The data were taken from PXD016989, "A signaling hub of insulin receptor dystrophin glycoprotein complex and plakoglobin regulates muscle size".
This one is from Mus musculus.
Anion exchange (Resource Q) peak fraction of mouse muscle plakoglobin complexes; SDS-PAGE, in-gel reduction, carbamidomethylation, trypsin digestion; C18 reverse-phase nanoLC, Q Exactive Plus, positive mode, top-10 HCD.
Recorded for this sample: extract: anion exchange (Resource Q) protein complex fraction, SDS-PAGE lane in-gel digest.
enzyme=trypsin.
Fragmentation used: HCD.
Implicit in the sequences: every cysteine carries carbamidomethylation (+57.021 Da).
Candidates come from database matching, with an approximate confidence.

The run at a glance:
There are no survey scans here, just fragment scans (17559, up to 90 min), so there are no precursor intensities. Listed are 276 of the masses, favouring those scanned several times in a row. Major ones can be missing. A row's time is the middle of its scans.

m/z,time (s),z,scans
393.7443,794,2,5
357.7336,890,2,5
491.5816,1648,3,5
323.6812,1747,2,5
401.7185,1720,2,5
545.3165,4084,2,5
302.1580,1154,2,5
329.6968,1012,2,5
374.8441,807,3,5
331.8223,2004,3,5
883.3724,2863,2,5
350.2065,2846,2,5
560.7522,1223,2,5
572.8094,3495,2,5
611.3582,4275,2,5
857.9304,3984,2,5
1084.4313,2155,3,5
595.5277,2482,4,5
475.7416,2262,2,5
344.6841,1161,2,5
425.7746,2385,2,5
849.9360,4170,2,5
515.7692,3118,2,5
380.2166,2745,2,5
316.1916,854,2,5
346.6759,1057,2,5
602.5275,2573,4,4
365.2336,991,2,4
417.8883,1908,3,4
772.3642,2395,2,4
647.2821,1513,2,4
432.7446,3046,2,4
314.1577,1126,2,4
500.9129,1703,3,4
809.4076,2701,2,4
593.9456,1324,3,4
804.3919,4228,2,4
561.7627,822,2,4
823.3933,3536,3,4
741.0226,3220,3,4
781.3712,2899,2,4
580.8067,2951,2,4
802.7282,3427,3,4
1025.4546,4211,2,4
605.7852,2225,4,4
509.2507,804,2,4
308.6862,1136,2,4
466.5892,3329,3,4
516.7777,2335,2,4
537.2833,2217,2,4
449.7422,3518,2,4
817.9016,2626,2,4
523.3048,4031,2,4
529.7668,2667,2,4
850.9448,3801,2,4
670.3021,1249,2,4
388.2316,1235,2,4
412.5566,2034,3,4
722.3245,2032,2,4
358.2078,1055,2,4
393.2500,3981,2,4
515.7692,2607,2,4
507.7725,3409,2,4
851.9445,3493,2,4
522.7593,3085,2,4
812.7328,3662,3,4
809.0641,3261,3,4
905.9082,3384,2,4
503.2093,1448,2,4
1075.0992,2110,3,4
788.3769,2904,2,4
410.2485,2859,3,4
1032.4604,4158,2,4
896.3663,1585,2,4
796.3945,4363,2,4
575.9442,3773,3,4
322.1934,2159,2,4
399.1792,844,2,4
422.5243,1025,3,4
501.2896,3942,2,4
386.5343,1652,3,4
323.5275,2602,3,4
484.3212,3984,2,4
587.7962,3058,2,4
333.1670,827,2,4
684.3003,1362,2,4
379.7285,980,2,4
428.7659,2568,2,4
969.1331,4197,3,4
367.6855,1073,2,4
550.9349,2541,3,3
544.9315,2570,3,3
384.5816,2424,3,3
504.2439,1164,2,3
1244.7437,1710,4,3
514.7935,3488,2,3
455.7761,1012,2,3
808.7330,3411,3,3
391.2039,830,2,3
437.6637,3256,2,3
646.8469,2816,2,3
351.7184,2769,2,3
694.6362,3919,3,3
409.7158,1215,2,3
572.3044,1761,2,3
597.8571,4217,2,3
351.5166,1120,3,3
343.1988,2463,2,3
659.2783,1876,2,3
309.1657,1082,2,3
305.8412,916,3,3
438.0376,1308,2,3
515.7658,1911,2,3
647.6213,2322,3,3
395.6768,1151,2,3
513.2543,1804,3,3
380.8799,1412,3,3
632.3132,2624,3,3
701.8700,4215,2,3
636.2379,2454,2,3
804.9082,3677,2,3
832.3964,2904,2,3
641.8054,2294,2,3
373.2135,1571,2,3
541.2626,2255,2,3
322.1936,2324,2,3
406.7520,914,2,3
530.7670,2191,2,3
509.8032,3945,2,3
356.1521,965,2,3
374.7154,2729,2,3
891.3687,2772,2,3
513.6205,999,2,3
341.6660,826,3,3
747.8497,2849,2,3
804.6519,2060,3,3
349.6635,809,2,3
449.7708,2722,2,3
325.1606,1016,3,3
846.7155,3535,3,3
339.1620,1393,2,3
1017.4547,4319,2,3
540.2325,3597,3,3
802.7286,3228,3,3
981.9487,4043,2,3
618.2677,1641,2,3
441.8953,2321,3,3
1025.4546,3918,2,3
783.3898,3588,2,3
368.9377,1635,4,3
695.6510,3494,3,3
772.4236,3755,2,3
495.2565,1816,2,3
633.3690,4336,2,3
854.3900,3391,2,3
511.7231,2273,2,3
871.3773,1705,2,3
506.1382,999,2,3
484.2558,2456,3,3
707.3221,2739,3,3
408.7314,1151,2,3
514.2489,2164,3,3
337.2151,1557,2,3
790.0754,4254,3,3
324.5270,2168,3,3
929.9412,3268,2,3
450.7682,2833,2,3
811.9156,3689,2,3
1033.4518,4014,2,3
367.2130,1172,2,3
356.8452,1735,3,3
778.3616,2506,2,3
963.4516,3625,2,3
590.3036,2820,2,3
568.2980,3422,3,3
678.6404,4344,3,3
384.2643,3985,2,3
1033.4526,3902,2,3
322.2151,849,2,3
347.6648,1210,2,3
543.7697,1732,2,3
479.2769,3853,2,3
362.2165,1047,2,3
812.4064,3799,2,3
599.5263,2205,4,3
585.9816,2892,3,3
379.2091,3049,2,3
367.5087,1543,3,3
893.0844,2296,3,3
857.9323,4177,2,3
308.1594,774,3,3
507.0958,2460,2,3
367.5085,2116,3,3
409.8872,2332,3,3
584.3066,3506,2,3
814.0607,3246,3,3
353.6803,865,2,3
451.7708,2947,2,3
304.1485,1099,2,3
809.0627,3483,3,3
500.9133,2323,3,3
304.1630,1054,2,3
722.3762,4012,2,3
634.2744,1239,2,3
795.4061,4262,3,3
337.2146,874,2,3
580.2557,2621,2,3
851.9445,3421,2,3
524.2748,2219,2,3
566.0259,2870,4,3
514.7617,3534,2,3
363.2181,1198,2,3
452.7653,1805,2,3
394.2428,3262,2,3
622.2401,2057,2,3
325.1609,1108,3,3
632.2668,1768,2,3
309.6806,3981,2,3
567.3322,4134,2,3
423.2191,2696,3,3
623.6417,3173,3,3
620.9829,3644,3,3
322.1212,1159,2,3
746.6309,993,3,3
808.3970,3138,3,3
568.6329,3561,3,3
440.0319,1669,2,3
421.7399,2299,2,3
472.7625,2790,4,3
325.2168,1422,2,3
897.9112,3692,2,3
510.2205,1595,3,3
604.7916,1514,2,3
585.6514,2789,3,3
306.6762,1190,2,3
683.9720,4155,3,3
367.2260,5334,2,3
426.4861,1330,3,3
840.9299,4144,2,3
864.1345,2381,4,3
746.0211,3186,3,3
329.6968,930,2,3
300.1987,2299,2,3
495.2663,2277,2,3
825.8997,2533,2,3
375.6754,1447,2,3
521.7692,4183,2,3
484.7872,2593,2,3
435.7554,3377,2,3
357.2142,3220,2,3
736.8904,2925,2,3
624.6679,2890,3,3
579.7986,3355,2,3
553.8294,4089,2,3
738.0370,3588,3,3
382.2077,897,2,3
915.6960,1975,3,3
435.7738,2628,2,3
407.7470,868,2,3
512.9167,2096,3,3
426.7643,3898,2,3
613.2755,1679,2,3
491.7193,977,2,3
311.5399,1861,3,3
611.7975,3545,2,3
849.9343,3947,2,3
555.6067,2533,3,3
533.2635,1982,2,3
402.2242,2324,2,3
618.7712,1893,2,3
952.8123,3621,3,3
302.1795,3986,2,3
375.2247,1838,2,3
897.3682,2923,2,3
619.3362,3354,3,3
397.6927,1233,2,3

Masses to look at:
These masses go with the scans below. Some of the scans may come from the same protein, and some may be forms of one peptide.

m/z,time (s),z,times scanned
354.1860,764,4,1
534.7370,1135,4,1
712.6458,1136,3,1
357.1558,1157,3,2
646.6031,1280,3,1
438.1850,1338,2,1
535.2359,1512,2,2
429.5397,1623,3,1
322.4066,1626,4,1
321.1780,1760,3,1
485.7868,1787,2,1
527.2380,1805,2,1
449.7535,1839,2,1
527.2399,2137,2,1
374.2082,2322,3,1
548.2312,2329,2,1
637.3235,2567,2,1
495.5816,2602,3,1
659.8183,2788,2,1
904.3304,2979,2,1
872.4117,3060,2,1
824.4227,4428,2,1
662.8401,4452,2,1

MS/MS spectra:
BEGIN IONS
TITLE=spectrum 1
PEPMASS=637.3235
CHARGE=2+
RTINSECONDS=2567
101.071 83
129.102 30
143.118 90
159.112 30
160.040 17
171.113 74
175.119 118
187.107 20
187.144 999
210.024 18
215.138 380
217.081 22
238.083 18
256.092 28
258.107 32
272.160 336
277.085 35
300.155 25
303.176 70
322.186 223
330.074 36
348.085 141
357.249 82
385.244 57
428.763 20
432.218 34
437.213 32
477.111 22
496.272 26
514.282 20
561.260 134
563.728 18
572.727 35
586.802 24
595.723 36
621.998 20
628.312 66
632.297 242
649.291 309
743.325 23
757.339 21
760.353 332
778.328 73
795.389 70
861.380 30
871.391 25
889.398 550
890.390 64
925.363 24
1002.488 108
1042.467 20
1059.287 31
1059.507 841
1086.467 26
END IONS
Matched peaks: 187.14 a2; 1059.51 y9; 889.40 y7; 215.14 b2; 272.16 b3; 760.35 y6; 632.30 y5; 561.26 y4; 175.12 y1; 1002.49 y8; 143.12 int. LG-28; 101.07 imm Q; 357.25 a4; 171.11 int. LG; 303.18 y2; 628.31 precursor-18^2; 385.24 b4; 432.22 y3; 258.11 int. EQ; 496.27 b5-18; 300.16 int. GLE; 871.39 y7-18; 586.80 y10^2; 743.33 y6-17; 514.28 b5; 1042.47 y9-17
Peptide candidates:
* TLGLEQAEEQR, confident
Source protein: Kelch-like protein 40 (Klhl40, Q9D783)

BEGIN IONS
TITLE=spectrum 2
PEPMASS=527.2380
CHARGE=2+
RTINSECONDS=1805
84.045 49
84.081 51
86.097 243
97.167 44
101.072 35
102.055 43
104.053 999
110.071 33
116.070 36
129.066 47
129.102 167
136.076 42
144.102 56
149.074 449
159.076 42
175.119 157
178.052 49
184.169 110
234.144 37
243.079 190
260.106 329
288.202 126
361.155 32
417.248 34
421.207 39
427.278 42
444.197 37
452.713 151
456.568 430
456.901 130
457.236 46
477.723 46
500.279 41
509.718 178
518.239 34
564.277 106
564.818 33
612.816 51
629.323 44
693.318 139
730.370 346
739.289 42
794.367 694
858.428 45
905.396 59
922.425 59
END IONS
Matched peaks: 104.05 imm M; 794.37 y6; 730.37 y6-64; 260.11 b2; 86.10 imm L/I; 243.08 b2-17; 175.12 y1; 452.71 y7-18^2; 693.32 y5; 288.20 y2; 564.28 y4; 905.40 y7-17; 922.43 y7; 84.05 imm E-18; 858.43 y7-64; 629.32 y5-64; 102.06 imm E; 500.28 y4-64; 101.07 imm Q; 417.25 y3; 518.24 precursor-18^2; 361.16 b3
Peptide candidates:
* MQTEM(ox)ELR, confident
Source protein: Histone-lysine N-methyltransferase Smyd1 (Smyd1, P97443)

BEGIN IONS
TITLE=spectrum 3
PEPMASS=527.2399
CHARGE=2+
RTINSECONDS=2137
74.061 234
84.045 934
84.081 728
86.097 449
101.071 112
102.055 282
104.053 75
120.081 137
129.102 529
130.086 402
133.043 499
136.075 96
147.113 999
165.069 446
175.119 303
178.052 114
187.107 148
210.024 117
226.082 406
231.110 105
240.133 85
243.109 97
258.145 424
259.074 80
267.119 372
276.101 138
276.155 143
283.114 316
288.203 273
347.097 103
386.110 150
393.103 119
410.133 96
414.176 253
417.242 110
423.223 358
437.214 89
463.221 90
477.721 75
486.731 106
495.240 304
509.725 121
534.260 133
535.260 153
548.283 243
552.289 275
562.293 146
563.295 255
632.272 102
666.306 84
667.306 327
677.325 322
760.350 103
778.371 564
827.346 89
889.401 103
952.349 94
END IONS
The same precursor as scan 2, but 6 min later. A modification may sit on another residue here, which would move the fragments between the two sites. Recurring here: that scan's y1, y2 and y3.
Matched peaks: 84.05 imm E-18; 778.37 y6; 86.10 imm L/I; 677.33 y5; 495.24 precursor-64^2; 175.12 y1; 102.06 imm E; 288.20 y2; 548.28 y4; 74.06 imm T; 276.10 b2; 101.07 imm Q; 417.24 y3; 889.40 y7-17; 259.07 b2-17; 104.05 imm M
Peptide candidates:
* M(ox)QTEMELR, confident
Source protein: Histone-lysine N-methyltransferase Smyd1 (Smyd1, P97443)

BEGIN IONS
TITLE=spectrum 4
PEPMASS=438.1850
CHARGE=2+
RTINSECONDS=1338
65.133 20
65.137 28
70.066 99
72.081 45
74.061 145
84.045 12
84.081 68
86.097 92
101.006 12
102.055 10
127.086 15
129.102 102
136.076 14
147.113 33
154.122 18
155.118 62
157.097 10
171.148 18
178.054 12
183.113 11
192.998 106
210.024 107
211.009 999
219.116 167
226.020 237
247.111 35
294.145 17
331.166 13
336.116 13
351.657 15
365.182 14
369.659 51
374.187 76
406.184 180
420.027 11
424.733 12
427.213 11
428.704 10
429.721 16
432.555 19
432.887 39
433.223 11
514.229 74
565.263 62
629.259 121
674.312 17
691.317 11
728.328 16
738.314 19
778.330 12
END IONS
Matched peaks: 406.18 precursor-64^2; 219.12 a2; 629.26 y5; 129.10 y1-18; 514.23 y4; 84.08 imm K-17; 565.26 y5-64; 72.08 imm V; 247.11 b2; 147.11 y1; 294.15 y2; 728.33 y6; 136.08 imm Y; 183.11 b2-64
Peptide candidates:
* M(ox)VDGYM(ox)K, confident
Source protein: Histone-lysine N-methyltransferase Smyd1 (Smyd1, P97443)

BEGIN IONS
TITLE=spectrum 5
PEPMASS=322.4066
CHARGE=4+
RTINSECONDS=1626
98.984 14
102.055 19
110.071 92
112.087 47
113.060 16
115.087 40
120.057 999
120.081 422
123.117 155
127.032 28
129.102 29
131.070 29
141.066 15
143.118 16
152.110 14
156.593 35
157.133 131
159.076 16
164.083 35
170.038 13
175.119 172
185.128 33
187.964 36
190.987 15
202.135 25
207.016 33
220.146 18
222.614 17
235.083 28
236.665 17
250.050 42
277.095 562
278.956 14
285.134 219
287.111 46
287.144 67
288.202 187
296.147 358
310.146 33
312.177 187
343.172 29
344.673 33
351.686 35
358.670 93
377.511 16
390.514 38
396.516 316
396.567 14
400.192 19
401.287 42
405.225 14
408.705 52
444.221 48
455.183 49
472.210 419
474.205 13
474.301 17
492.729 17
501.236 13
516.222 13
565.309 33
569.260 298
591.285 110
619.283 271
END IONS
Matched peaks: 120.08 imm F; 472.21 y3; 396.52 y9^3; 569.26 y4; 285.13 y4^2; 312.18 y2; 175.12 y1; 358.67 y5^2; 110.07 imm H; 455.18 y3-17; 112.09 imm R-17; 156.59 y2^2; 343.17 int. GER; 129.10 a2; 102.06 imm E; 492.73 y7-17^2; 377.51 y8^3; 501.24 y7^2
Peptide candidates:
* VGEREFPCHR, confident
Source protein: Kelch-like protein 40 (Klhl40, Q9D783)

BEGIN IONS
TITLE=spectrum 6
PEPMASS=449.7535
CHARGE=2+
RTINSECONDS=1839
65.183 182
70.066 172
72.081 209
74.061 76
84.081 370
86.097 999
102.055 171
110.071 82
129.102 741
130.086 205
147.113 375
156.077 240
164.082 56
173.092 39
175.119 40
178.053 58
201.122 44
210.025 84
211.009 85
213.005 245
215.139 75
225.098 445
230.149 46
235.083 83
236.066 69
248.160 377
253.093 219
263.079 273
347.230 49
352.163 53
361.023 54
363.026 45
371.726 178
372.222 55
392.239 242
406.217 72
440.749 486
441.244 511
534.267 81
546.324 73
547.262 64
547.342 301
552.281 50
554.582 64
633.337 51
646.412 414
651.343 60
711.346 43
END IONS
Matched peaks: 86.10 imm L/I; 129.10 y1-18; 441.24 precursor-17^2; 440.75 precursor-18^2; 225.10 a2; 646.41 y6; 248.16 y2; 147.11 y1; 84.08 imm K-17; 547.34 y5; 392.24 y7^2; 253.09 b2; 72.08 imm V; 130.09 y1-17; 235.08 b2-18; 110.07 imm H; 534.27 b5-18; 74.06 imm T; 236.07 b2-17; 651.34 b6; 352.16 b3; 633.34 b6-18; 552.28 b5; 347.23 y3; 230.15 y2-18; 201.12 int. SL
Peptide candidates:
* N(deam)HVSLVTK, confident
Source protein: Kelch-like protein 40 (Klhl40, Q9D783)

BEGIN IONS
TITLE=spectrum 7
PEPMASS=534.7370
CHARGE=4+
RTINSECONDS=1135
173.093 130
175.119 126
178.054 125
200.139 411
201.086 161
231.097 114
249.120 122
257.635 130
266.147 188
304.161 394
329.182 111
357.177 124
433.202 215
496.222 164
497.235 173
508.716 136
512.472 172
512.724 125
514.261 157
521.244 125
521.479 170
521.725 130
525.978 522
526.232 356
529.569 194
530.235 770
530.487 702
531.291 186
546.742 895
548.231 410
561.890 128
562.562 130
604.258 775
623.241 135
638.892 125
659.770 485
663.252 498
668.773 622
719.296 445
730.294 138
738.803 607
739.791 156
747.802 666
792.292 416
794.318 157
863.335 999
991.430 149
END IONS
Matched peaks: 863.34 y7; 546.74 y9^2; 604.26 y10^2; 530.24 b15^3; 530.49 precursor-17^4; 747.80 y13^2; 668.77 y11^2; 738.80 y13-18^2; 663.25 y5; 659.77 y11-18^2; 719.30 y12^2; 792.29 y6; 200.14 b2; 548.23 y4; 304.16 y2; 433.20 y3; 497.24 b5-17; 496.22 y8^2; 201.09 int. EA; 514.26 b5; 991.43 y8; 257.64 b5^2; 173.09 int. EA-28; 175.12 y1; 249.12 b5-17^2; 231.10 int. TE; 329.18 b3
Peptide candidates:
* AKEANQGTEDTKAEDDEER, confident
Source protein: Kelch-like protein 40 (Klhl40, Q9D783)

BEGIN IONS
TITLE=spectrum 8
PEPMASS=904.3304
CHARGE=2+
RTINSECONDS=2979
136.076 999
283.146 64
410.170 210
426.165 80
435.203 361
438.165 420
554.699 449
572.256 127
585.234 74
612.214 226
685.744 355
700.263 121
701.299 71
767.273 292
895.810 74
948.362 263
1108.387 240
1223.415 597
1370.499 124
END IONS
Matched peaks: 136.08 imm Y; 1223.42 y9; 554.70 y8^2; 438.17 b3; 435.20 y3; 685.74 y10^2; 767.27 y11^2; 948.36 y7; 1108.39 y8; 612.21 y9^2; 410.17 a3; 572.26 y4; 1370.50 y10; 700.26 b5; 426.17 int. YFD; 895.81 precursor-17^2; 585.23 b4; 701.30 y5
Peptide candidates:
* (pyro)-QYYFDCSCEHCQK, confident
Source protein: Histone-lysine N-methyltransferase Smyd1 (Smyd1, P97443)

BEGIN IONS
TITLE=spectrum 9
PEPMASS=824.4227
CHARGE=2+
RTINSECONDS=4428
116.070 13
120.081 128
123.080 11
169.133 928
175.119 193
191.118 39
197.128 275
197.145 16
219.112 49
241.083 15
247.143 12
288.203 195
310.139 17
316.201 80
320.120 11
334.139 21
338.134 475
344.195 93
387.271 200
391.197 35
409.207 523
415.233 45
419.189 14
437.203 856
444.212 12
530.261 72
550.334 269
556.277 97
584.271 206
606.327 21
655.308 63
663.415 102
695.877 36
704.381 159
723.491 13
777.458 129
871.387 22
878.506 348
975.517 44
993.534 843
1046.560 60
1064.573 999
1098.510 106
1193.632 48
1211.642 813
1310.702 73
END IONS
Matched peaks: 1064.57 y9; 169.13 int. PV-28; 437.20 b4; 993.53 y8; 1211.64 y10; 409.21 a4; 338.13 b3; 878.51 y7; 197.13 int. PV; 550.33 y4; 584.27 b5; 387.27 y3; 288.20 y2; 175.12 y1; 704.38 y12^2; 777.46 y6; 120.08 imm F; 1098.51 b10; 663.42 y5; 556.28 a5; 344.20 int. PVF; 1310.70 y11; 530.26 int. PVFAD; 655.31 b6; 1046.56 y9-18; 219.11 int. FA; 1193.63 y10-18; 415.23 int. PVFA; 975.52 y8-18; 191.12 int. FA-28; 695.88 y12-17^2; 391.20 int. NLY; 871.39 b8; 334.14 int. FAD; 606.33 y10^2; 310.14 a3; 241.08 b2; 419.19 b4-18; 247.14 int. VF; 444.21 int. DTNL; 320.12 b3-18
Peptide candidates:
* (pyro)-QEPVFADTNLYVLR, confident
Source protein: Histone-lysine N-methyltransferase Smyd1 (Smyd1, P97443)

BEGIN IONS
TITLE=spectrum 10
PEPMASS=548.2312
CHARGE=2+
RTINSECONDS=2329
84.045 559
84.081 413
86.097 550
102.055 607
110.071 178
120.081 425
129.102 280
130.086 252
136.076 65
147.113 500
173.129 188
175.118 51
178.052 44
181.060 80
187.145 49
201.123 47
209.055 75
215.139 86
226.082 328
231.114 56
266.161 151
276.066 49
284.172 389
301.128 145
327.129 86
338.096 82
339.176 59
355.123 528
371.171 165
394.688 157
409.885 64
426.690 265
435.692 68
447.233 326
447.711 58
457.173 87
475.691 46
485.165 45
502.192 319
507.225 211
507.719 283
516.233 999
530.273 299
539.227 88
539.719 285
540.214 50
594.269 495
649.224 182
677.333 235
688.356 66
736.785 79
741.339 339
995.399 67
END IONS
Matched peaks: 516.23 precursor-64^2; 102.06 imm E; 84.05 a1; 355.12 b3; 147.11 y1; 594.27 y4; 120.08 imm F; 84.08 imm K-17; 284.17 y2; 741.34 y5; 226.08 b2; 447.23 y3; 502.19 b4; 530.27 y4-64; 539.72 precursor-17^2; 129.10 y1-18; 426.69 y6-18^2; 130.09 y1-17; 649.22 b5; 110.07 imm H; 371.17 y5^2; 266.16 y2-18; 301.13 int. YH; 539.23 precursor-18^2; 327.13 a3; 338.10 b3-17; 209.06 b2-17; 435.69 y6^2; 136.08 imm Y; 339.18 y5-64^2; 485.17 b4-17
Peptide candidates:
* (pyro)-QNEFM(ox)YHK, confident
Source protein: Histone-lysine N-methyltransferase Smyd1 (Smyd1, P97443)

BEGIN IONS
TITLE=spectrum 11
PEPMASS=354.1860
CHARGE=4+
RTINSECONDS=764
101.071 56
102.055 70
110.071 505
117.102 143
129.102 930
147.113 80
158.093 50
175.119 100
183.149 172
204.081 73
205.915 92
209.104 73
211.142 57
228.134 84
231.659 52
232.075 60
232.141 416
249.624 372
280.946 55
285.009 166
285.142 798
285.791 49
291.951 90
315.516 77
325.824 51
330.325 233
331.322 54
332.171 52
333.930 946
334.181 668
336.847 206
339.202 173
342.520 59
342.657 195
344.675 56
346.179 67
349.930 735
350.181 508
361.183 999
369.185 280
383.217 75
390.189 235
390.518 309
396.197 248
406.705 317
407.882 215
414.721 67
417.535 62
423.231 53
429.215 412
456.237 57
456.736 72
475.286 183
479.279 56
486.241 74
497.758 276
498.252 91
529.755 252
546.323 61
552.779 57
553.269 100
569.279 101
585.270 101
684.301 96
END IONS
Matched peaks: 361.18 y3; 285.14 y5^2; 349.93 precursor-17^4; 350.18 precursor-17^4+i; 110.07 imm H; 232.14 y2; 429.22 y11^3; 249.62 y4^2; 406.71 y7^2; 497.76 y9-64^2; 529.76 y9^2; 396.20 y10^3; 342.66 y6^2; 339.20 b3-17; 569.28 y5; 585.27 y10-17^2; 175.12 y1; 684.30 y6; 228.13 int. VQ; 486.24 b4-17; 209.10 int. AH; 102.06 imm E; 414.72 b7-17^2; 456.24 y8^2; 211.14 b2-17; 101.07 imm Q; 423.23 b7^2; 158.09 y1-17
Peptide candidates:
* KVQM(ox)VKDAHEGR, confident
Source protein: Kelch-like protein 40 (Klhl40, Q9D783)

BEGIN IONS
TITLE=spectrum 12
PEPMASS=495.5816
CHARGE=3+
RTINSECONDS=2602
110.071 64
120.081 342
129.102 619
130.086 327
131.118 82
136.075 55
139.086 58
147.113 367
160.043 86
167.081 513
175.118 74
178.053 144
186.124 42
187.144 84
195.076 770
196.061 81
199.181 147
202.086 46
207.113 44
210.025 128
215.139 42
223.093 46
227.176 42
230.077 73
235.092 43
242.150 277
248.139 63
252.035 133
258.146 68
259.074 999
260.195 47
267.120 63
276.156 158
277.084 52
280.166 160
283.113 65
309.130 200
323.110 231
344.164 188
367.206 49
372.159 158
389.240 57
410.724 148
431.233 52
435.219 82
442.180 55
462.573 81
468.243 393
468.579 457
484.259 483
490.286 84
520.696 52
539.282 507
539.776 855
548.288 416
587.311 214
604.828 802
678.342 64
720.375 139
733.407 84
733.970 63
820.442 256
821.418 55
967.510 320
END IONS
Matched peaks: 259.07 b2-18; 539.78 y9-17^2; 604.83 y10^2; 129.10 y1-18; 539.28 y9-18^2; 484.26 y8^2; 548.29 y9^2; 147.11 y1; 120.08 imm F; 130.09 y1-17; 967.51 y8; 242.15 int. IQ; 820.44 y7; 372.16 b3-18; 276.16 y2; 410.72 y7^2; 733.41 y6; 187.14 int. TL-28; 490.29 y4; 258.15 y2-18; 678.34 y11^2; 389.24 y3; 277.08 b2; 367.21 y6^2; 215.14 int. TL
Peptide candidates:
* EM(ox)IQFSKDTLEK, confident
Source protein: Histone-lysine N-methyltransferase Smyd1 (Smyd1, P97443)

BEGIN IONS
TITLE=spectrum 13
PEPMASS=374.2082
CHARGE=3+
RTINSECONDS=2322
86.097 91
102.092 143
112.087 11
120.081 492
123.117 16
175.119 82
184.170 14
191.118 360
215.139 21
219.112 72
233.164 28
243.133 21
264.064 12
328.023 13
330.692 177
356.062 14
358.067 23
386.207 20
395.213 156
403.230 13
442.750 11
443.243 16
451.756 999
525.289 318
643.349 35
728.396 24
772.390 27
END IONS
Matched peaks: 451.76 y7^2; 120.08 imm F; 191.12 a2; 525.29 y8^2; 330.69 y5^2; 395.21 y6^2; 86.10 imm L/I; 175.12 y1; 219.11 b2; 643.35 y5-17; 772.39 y6-17; 215.14 int. LE-28; 243.13 int. LE; 386.21 y3-17; 443.24 y7-17^2; 403.23 y3; 442.75 y7-18^2; 112.09 imm R-17
Peptide candidates:
* AFLETRVER, confident
Source protein: Kelch-like protein 40 (Klhl40, Q9D783)

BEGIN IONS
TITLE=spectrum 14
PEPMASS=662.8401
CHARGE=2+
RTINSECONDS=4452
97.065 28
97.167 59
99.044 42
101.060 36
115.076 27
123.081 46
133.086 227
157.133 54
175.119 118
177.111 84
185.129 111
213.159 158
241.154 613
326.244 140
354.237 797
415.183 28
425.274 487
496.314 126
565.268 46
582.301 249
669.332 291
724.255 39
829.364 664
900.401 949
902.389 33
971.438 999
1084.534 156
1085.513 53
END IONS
Matched peaks: 971.44 y8; 900.40 y7; 354.24 b3; 829.36 y6; 241.15 b2; 425.27 b4; 669.33 y5; 582.30 y4; 213.16 a2; 326.24 a3; 496.31 b5; 175.12 y1; 185.13 int. LA; 157.13 int. LA-28; 415.18 y6^2
Peptide candidates:
* (fo)-LVLAACSPYFR, fairly confident
Source protein: Kelch-like protein 40 (Klhl40, Q9D783)

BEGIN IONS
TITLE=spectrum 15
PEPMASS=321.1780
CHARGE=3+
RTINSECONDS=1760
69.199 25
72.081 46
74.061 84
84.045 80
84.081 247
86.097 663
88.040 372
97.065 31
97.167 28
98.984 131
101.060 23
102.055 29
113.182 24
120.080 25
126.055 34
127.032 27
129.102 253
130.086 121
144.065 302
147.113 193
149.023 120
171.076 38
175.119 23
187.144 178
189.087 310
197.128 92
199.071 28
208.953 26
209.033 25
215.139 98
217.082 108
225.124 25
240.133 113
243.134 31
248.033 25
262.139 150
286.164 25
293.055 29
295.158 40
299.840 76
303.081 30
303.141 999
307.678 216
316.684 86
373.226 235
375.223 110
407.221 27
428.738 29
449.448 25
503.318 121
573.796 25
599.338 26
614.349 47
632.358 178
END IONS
Matched peaks: 86.10 imm L/I; 88.04 a1; 189.09 a2; 129.10 y1-18; 84.08 imm K-17; 373.23 y6^2; 307.68 y5-18^2; 147.11 y1; 187.14 int. TL-28; 632.36 y5; 262.14 y2; 130.09 y1-17; 503.32 y4; 375.22 y3; 217.08 b2; 215.14 int. TL; 197.13 int. TL-18; 316.68 y5^2; 74.06 y1^2; 84.05 imm E-18; 614.35 y5-18; 243.13 int. LE; 102.06 imm E; 199.07 b2-18; 225.12 int. LE-18
Peptide candidates:
* DTLEKIDK, confident
Source protein: Histone-lysine N-methyltransferase Smyd1 (Smyd1, P97443)

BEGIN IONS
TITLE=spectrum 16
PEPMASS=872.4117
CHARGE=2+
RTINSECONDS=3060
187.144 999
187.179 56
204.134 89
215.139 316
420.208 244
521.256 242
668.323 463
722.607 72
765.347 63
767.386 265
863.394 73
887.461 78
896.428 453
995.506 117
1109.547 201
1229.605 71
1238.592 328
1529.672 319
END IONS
Matched peaks: 187.14 a2; 668.32 y6; 896.43 y8; 1238.59 y11; 1529.67 y14; 215.14 b2; 767.39 y7; 420.21 y4; 521.26 y5; 1109.55 y10; 995.51 y9; 204.13 y2; 863.39 precursor-18^2; 765.35 y14^2
Peptide candidates:
* TIGSM(ox)ENVEVFTSEGK, confident
Source protein: Histone-lysine N-methyltransferase Smyd1 (Smyd1, P97443)

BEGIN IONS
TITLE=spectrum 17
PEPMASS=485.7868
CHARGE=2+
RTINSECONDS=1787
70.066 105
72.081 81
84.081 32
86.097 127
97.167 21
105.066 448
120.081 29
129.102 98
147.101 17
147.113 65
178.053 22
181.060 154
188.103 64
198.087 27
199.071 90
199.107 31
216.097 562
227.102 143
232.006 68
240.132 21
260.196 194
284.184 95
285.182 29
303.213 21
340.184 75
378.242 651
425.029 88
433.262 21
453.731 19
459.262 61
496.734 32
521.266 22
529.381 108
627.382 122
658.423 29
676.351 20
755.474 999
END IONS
Matched peaks: 755.47 y6; 378.24 y6^2; 216.10 b2; 227.10 int. PE; 86.10 imm L/I; 529.38 y4; 70.07 imm P; 129.10 y1-18; 199.07 b2-17; 340.18 int. PEL; 147.11 y1; 188.10 a2; 84.08 imm K-17; 199.11 int. PE-28; 658.42 y5; 198.09 b2-18; 433.26 y7-18^2; 303.21 y2
Peptide candidates:
* SQPELLRK, confident
Source protein: Kelch-like protein 40 (Klhl40, Q9D783)

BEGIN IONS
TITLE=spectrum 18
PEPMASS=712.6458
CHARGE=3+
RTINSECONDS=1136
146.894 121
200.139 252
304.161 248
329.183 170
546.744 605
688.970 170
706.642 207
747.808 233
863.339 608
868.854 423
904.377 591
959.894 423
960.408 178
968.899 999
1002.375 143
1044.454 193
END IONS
Same neutral mass as scan 7, in a different charge state and at about the same time. Shared peaks include scan 7's b2, b3, y2, y7, y9^2 and y13^2.
Matched peaks: 968.90 y17^2; 863.34 y7; 546.74 y9^2; 904.38 y16^2; 868.85 y15^2; 959.89 y17-18^2; 200.14 b2; 304.16 y2; 747.81 y13^2; 706.64 precursor-18^3; 1044.45 b10; 960.41 y17-17^2; 329.18 b3; 688.97 y18^3
Peptide candidates:
* AKEANQGTEDTKAEDDEER, fairly confident
Source protein: Kelch-like protein 40 (Klhl40, Q9D783)

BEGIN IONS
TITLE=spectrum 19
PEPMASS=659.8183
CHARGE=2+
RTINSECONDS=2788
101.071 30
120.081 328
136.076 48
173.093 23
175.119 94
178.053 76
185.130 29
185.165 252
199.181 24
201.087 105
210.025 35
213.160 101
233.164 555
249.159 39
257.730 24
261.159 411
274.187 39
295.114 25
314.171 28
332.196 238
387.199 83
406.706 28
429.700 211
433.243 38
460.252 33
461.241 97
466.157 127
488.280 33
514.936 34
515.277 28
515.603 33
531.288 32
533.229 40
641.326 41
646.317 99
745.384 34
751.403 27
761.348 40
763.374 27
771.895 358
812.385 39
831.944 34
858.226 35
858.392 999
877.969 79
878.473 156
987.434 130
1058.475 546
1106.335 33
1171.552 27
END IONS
Matched peaks: 858.39 y8; 233.16 a2; 1058.48 y10; 261.16 b2; 120.08 imm F; 332.20 b3; 429.70 y8^2; 987.43 y9; 201.09 int. AE; 646.32 y6; 461.24 b4; 175.12 y1; 761.35 y7; 274.19 y2; 433.24 a4; 460.25 y4; 531.29 y5; 185.13 int. LA; 314.17 int. LAE; 1171.55 y11; 173.09 int. AE-28
Peptide candidates:
* FLAEPDS(fo)AGEVR, fairly confident
Source protein: Kelch-like protein 40 (Klhl40, Q9D783)

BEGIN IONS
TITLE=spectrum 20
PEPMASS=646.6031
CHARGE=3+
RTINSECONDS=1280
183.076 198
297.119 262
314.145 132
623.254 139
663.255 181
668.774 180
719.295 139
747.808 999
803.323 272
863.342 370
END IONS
Matched peaks: 747.81 y13^2; 863.34 y7; 803.32 y14-17^2; 297.12 b3-18; 183.08 b2-18; 663.26 y5; 668.77 y11^2; 719.30 y12^2; 314.15 int. ANQ
Peptide candidates:
* EANQGTEDTKAEDDEER via the M+1 peak, leaning
* EAN(deam)QGTEDTKAEDDEER, doubtful
* EANQ(deam)GTEDTKAEDDEER, doubtful
Source protein: Kelch-like protein 40 (Klhl40, Q9D783)

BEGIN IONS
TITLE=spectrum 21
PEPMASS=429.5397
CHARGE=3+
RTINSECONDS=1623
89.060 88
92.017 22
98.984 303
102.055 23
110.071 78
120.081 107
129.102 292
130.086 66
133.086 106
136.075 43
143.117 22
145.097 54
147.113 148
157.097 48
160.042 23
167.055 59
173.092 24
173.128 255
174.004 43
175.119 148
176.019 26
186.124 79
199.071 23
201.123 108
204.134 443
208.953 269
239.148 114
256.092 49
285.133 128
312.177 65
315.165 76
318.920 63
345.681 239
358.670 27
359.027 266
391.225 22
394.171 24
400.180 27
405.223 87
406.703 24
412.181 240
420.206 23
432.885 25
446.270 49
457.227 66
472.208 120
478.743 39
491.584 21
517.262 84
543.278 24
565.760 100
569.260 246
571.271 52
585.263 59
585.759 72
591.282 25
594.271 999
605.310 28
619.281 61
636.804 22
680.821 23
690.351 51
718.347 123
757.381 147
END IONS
The same neutral mass as scan 5, at another charge and at about the same time. Shared peaks include that scan's y1, y2, y3, y4, y4^2 and y5^2.
Matched peaks: 594.27 y9^2; 129.10 a2; 569.26 y4; 175.12 y1; 285.13 y4^2; 718.35 b6; 472.21 y3; 120.08 imm F; 565.76 y8^2; 110.07 imm H; 585.76 y9-17^2; 312.18 y2; 585.26 y9-18^2; 690.35 a6; 157.10 b2; 358.67 y5^2; 102.06 imm E
Peptide candidates:
* VGEREFPCHR, confident
Source protein: Kelch-like protein 40 (Klhl40, Q9D783)

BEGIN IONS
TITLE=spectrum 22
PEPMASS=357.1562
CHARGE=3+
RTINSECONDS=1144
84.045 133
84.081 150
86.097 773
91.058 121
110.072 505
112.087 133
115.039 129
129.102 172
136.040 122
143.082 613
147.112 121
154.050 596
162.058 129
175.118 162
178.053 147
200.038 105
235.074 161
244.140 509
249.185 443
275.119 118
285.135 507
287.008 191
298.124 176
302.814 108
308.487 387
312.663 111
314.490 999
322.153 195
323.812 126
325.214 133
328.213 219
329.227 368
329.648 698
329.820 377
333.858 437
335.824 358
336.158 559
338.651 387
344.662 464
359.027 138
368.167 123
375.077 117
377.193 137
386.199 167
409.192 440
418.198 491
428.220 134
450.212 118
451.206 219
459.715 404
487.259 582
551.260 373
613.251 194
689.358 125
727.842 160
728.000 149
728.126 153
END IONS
Matched peaks: 487.26 y4-64; 110.07 imm H; 418.20 y6^2; 344.66 y5^2; 409.19 y6-18^2; 551.26 y4; 335.82 precursor-64^3; 322.15 y2; 386.20 y6-64^2; 175.12 y1; 235.07 b2; 84.05 imm Q-17; 112.09 imm R-17; 450.21 y3; 312.66 y5-64^2
Peptide candidates:
* SM(ox)FHTQM(ox)R, confident
Source protein: Histone-lysine N-methyltransferase Smyd1 (Smyd1, P97443)

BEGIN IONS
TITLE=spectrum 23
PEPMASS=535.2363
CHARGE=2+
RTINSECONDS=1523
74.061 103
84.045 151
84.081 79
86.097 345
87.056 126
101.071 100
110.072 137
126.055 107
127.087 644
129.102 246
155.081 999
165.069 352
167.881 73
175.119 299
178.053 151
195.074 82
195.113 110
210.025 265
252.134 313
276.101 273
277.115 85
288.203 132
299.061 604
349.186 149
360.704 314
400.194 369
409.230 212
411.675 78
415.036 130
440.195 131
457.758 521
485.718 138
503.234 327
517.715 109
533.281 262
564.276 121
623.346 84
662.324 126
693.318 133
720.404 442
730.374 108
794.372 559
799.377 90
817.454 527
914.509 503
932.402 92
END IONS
Relative to scan 3, this peptide measures about 15.99 Da heavier. Shared peaks include scan 3's b2, y1 and y2. Shifted by that mass: scan 3's y4 to 564.28, y5 to 693.32, y6 to 794.37.
Matched peaks: 794.37 y6; 86.10 imm L/I; 503.23 precursor-64^2; 175.12 y1; 276.10 b2; 84.05 imm E-18; 693.32 y5; 288.20 y2; 564.28 y4; 730.37 y6-64; 74.06 imm T; 101.07 imm Q
Peptide candidates:
* M(ox)QTEM(ox)ELR, confident
Source protein: Histone-lysine N-methyltransferase Smyd1 (Smyd1, P97443)

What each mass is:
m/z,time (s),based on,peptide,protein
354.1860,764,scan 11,KVQM(ox)VKDAHEGR,Klhl40
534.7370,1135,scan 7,AKEANQGTEDTKAEDDEER,Klhl40
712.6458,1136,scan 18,AKEANQGTEDTKAEDDEER,Klhl40
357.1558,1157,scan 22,SM(ox)FHTQM(ox)R,Smyd1
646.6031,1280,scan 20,EANQGTEDTKAEDDEER via the M+1 peak (uncertain),Klhl40
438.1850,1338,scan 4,M(ox)VDGYM(ox)K,Smyd1
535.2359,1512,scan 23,M(ox)QTEM(ox)ELR,Smyd1
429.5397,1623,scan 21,VGEREFPCHR,Klhl40
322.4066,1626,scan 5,VGEREFPCHR,Klhl40
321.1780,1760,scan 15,DTLEKIDK,Smyd1
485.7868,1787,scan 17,SQPELLRK,Klhl40
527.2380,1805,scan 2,MQTEM(ox)ELR,Smyd1
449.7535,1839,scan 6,N(deam)HVSLVTK,Klhl40
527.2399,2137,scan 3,M(ox)QTEMELR,Smyd1
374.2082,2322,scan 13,AFLETRVER,Klhl40
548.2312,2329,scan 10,(pyro)-QNEFM(ox)YHK,Smyd1
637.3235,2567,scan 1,TLGLEQAEEQR,Klhl40
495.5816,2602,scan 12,EM(ox)IQFSKDTLEK,Smyd1
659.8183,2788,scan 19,FLAEPDS(fo)AGEVR,Klhl40
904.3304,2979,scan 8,(pyro)-QYYFDCSCEHCQK,Smyd1
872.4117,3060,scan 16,TIGSM(ox)ENVEVFTSEGK,Smyd1
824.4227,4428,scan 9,(pyro)-QEPVFADTNLYVLR,Smyd1
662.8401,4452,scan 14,(fo)-LVLAACSPYFR,Klhl40

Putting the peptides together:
- Scans 1, 5, 6, 7, 11, 13, 14, 17, 18, 19, 20 and 21: 10 peptides of Kelch-like protein 40 (Klhl40, Q9D783). These scans cover residues 2-12, 39-59, 62-73, 232-240, 246-264, 282-300 and 350-357 of its 621 residues.
- Scans 2, 3, 4, 8, 9, 10, 12, 15, 16, 22 and 23: 9 peptides of Histone-lysine N-methyltransferase Smyd1 (Smyd1, P97443). These scans cover residues 2-17, 226-233, 269-281, 304-318, 339-352, 377-383, 442-449 and 453-460 of its 490 residues.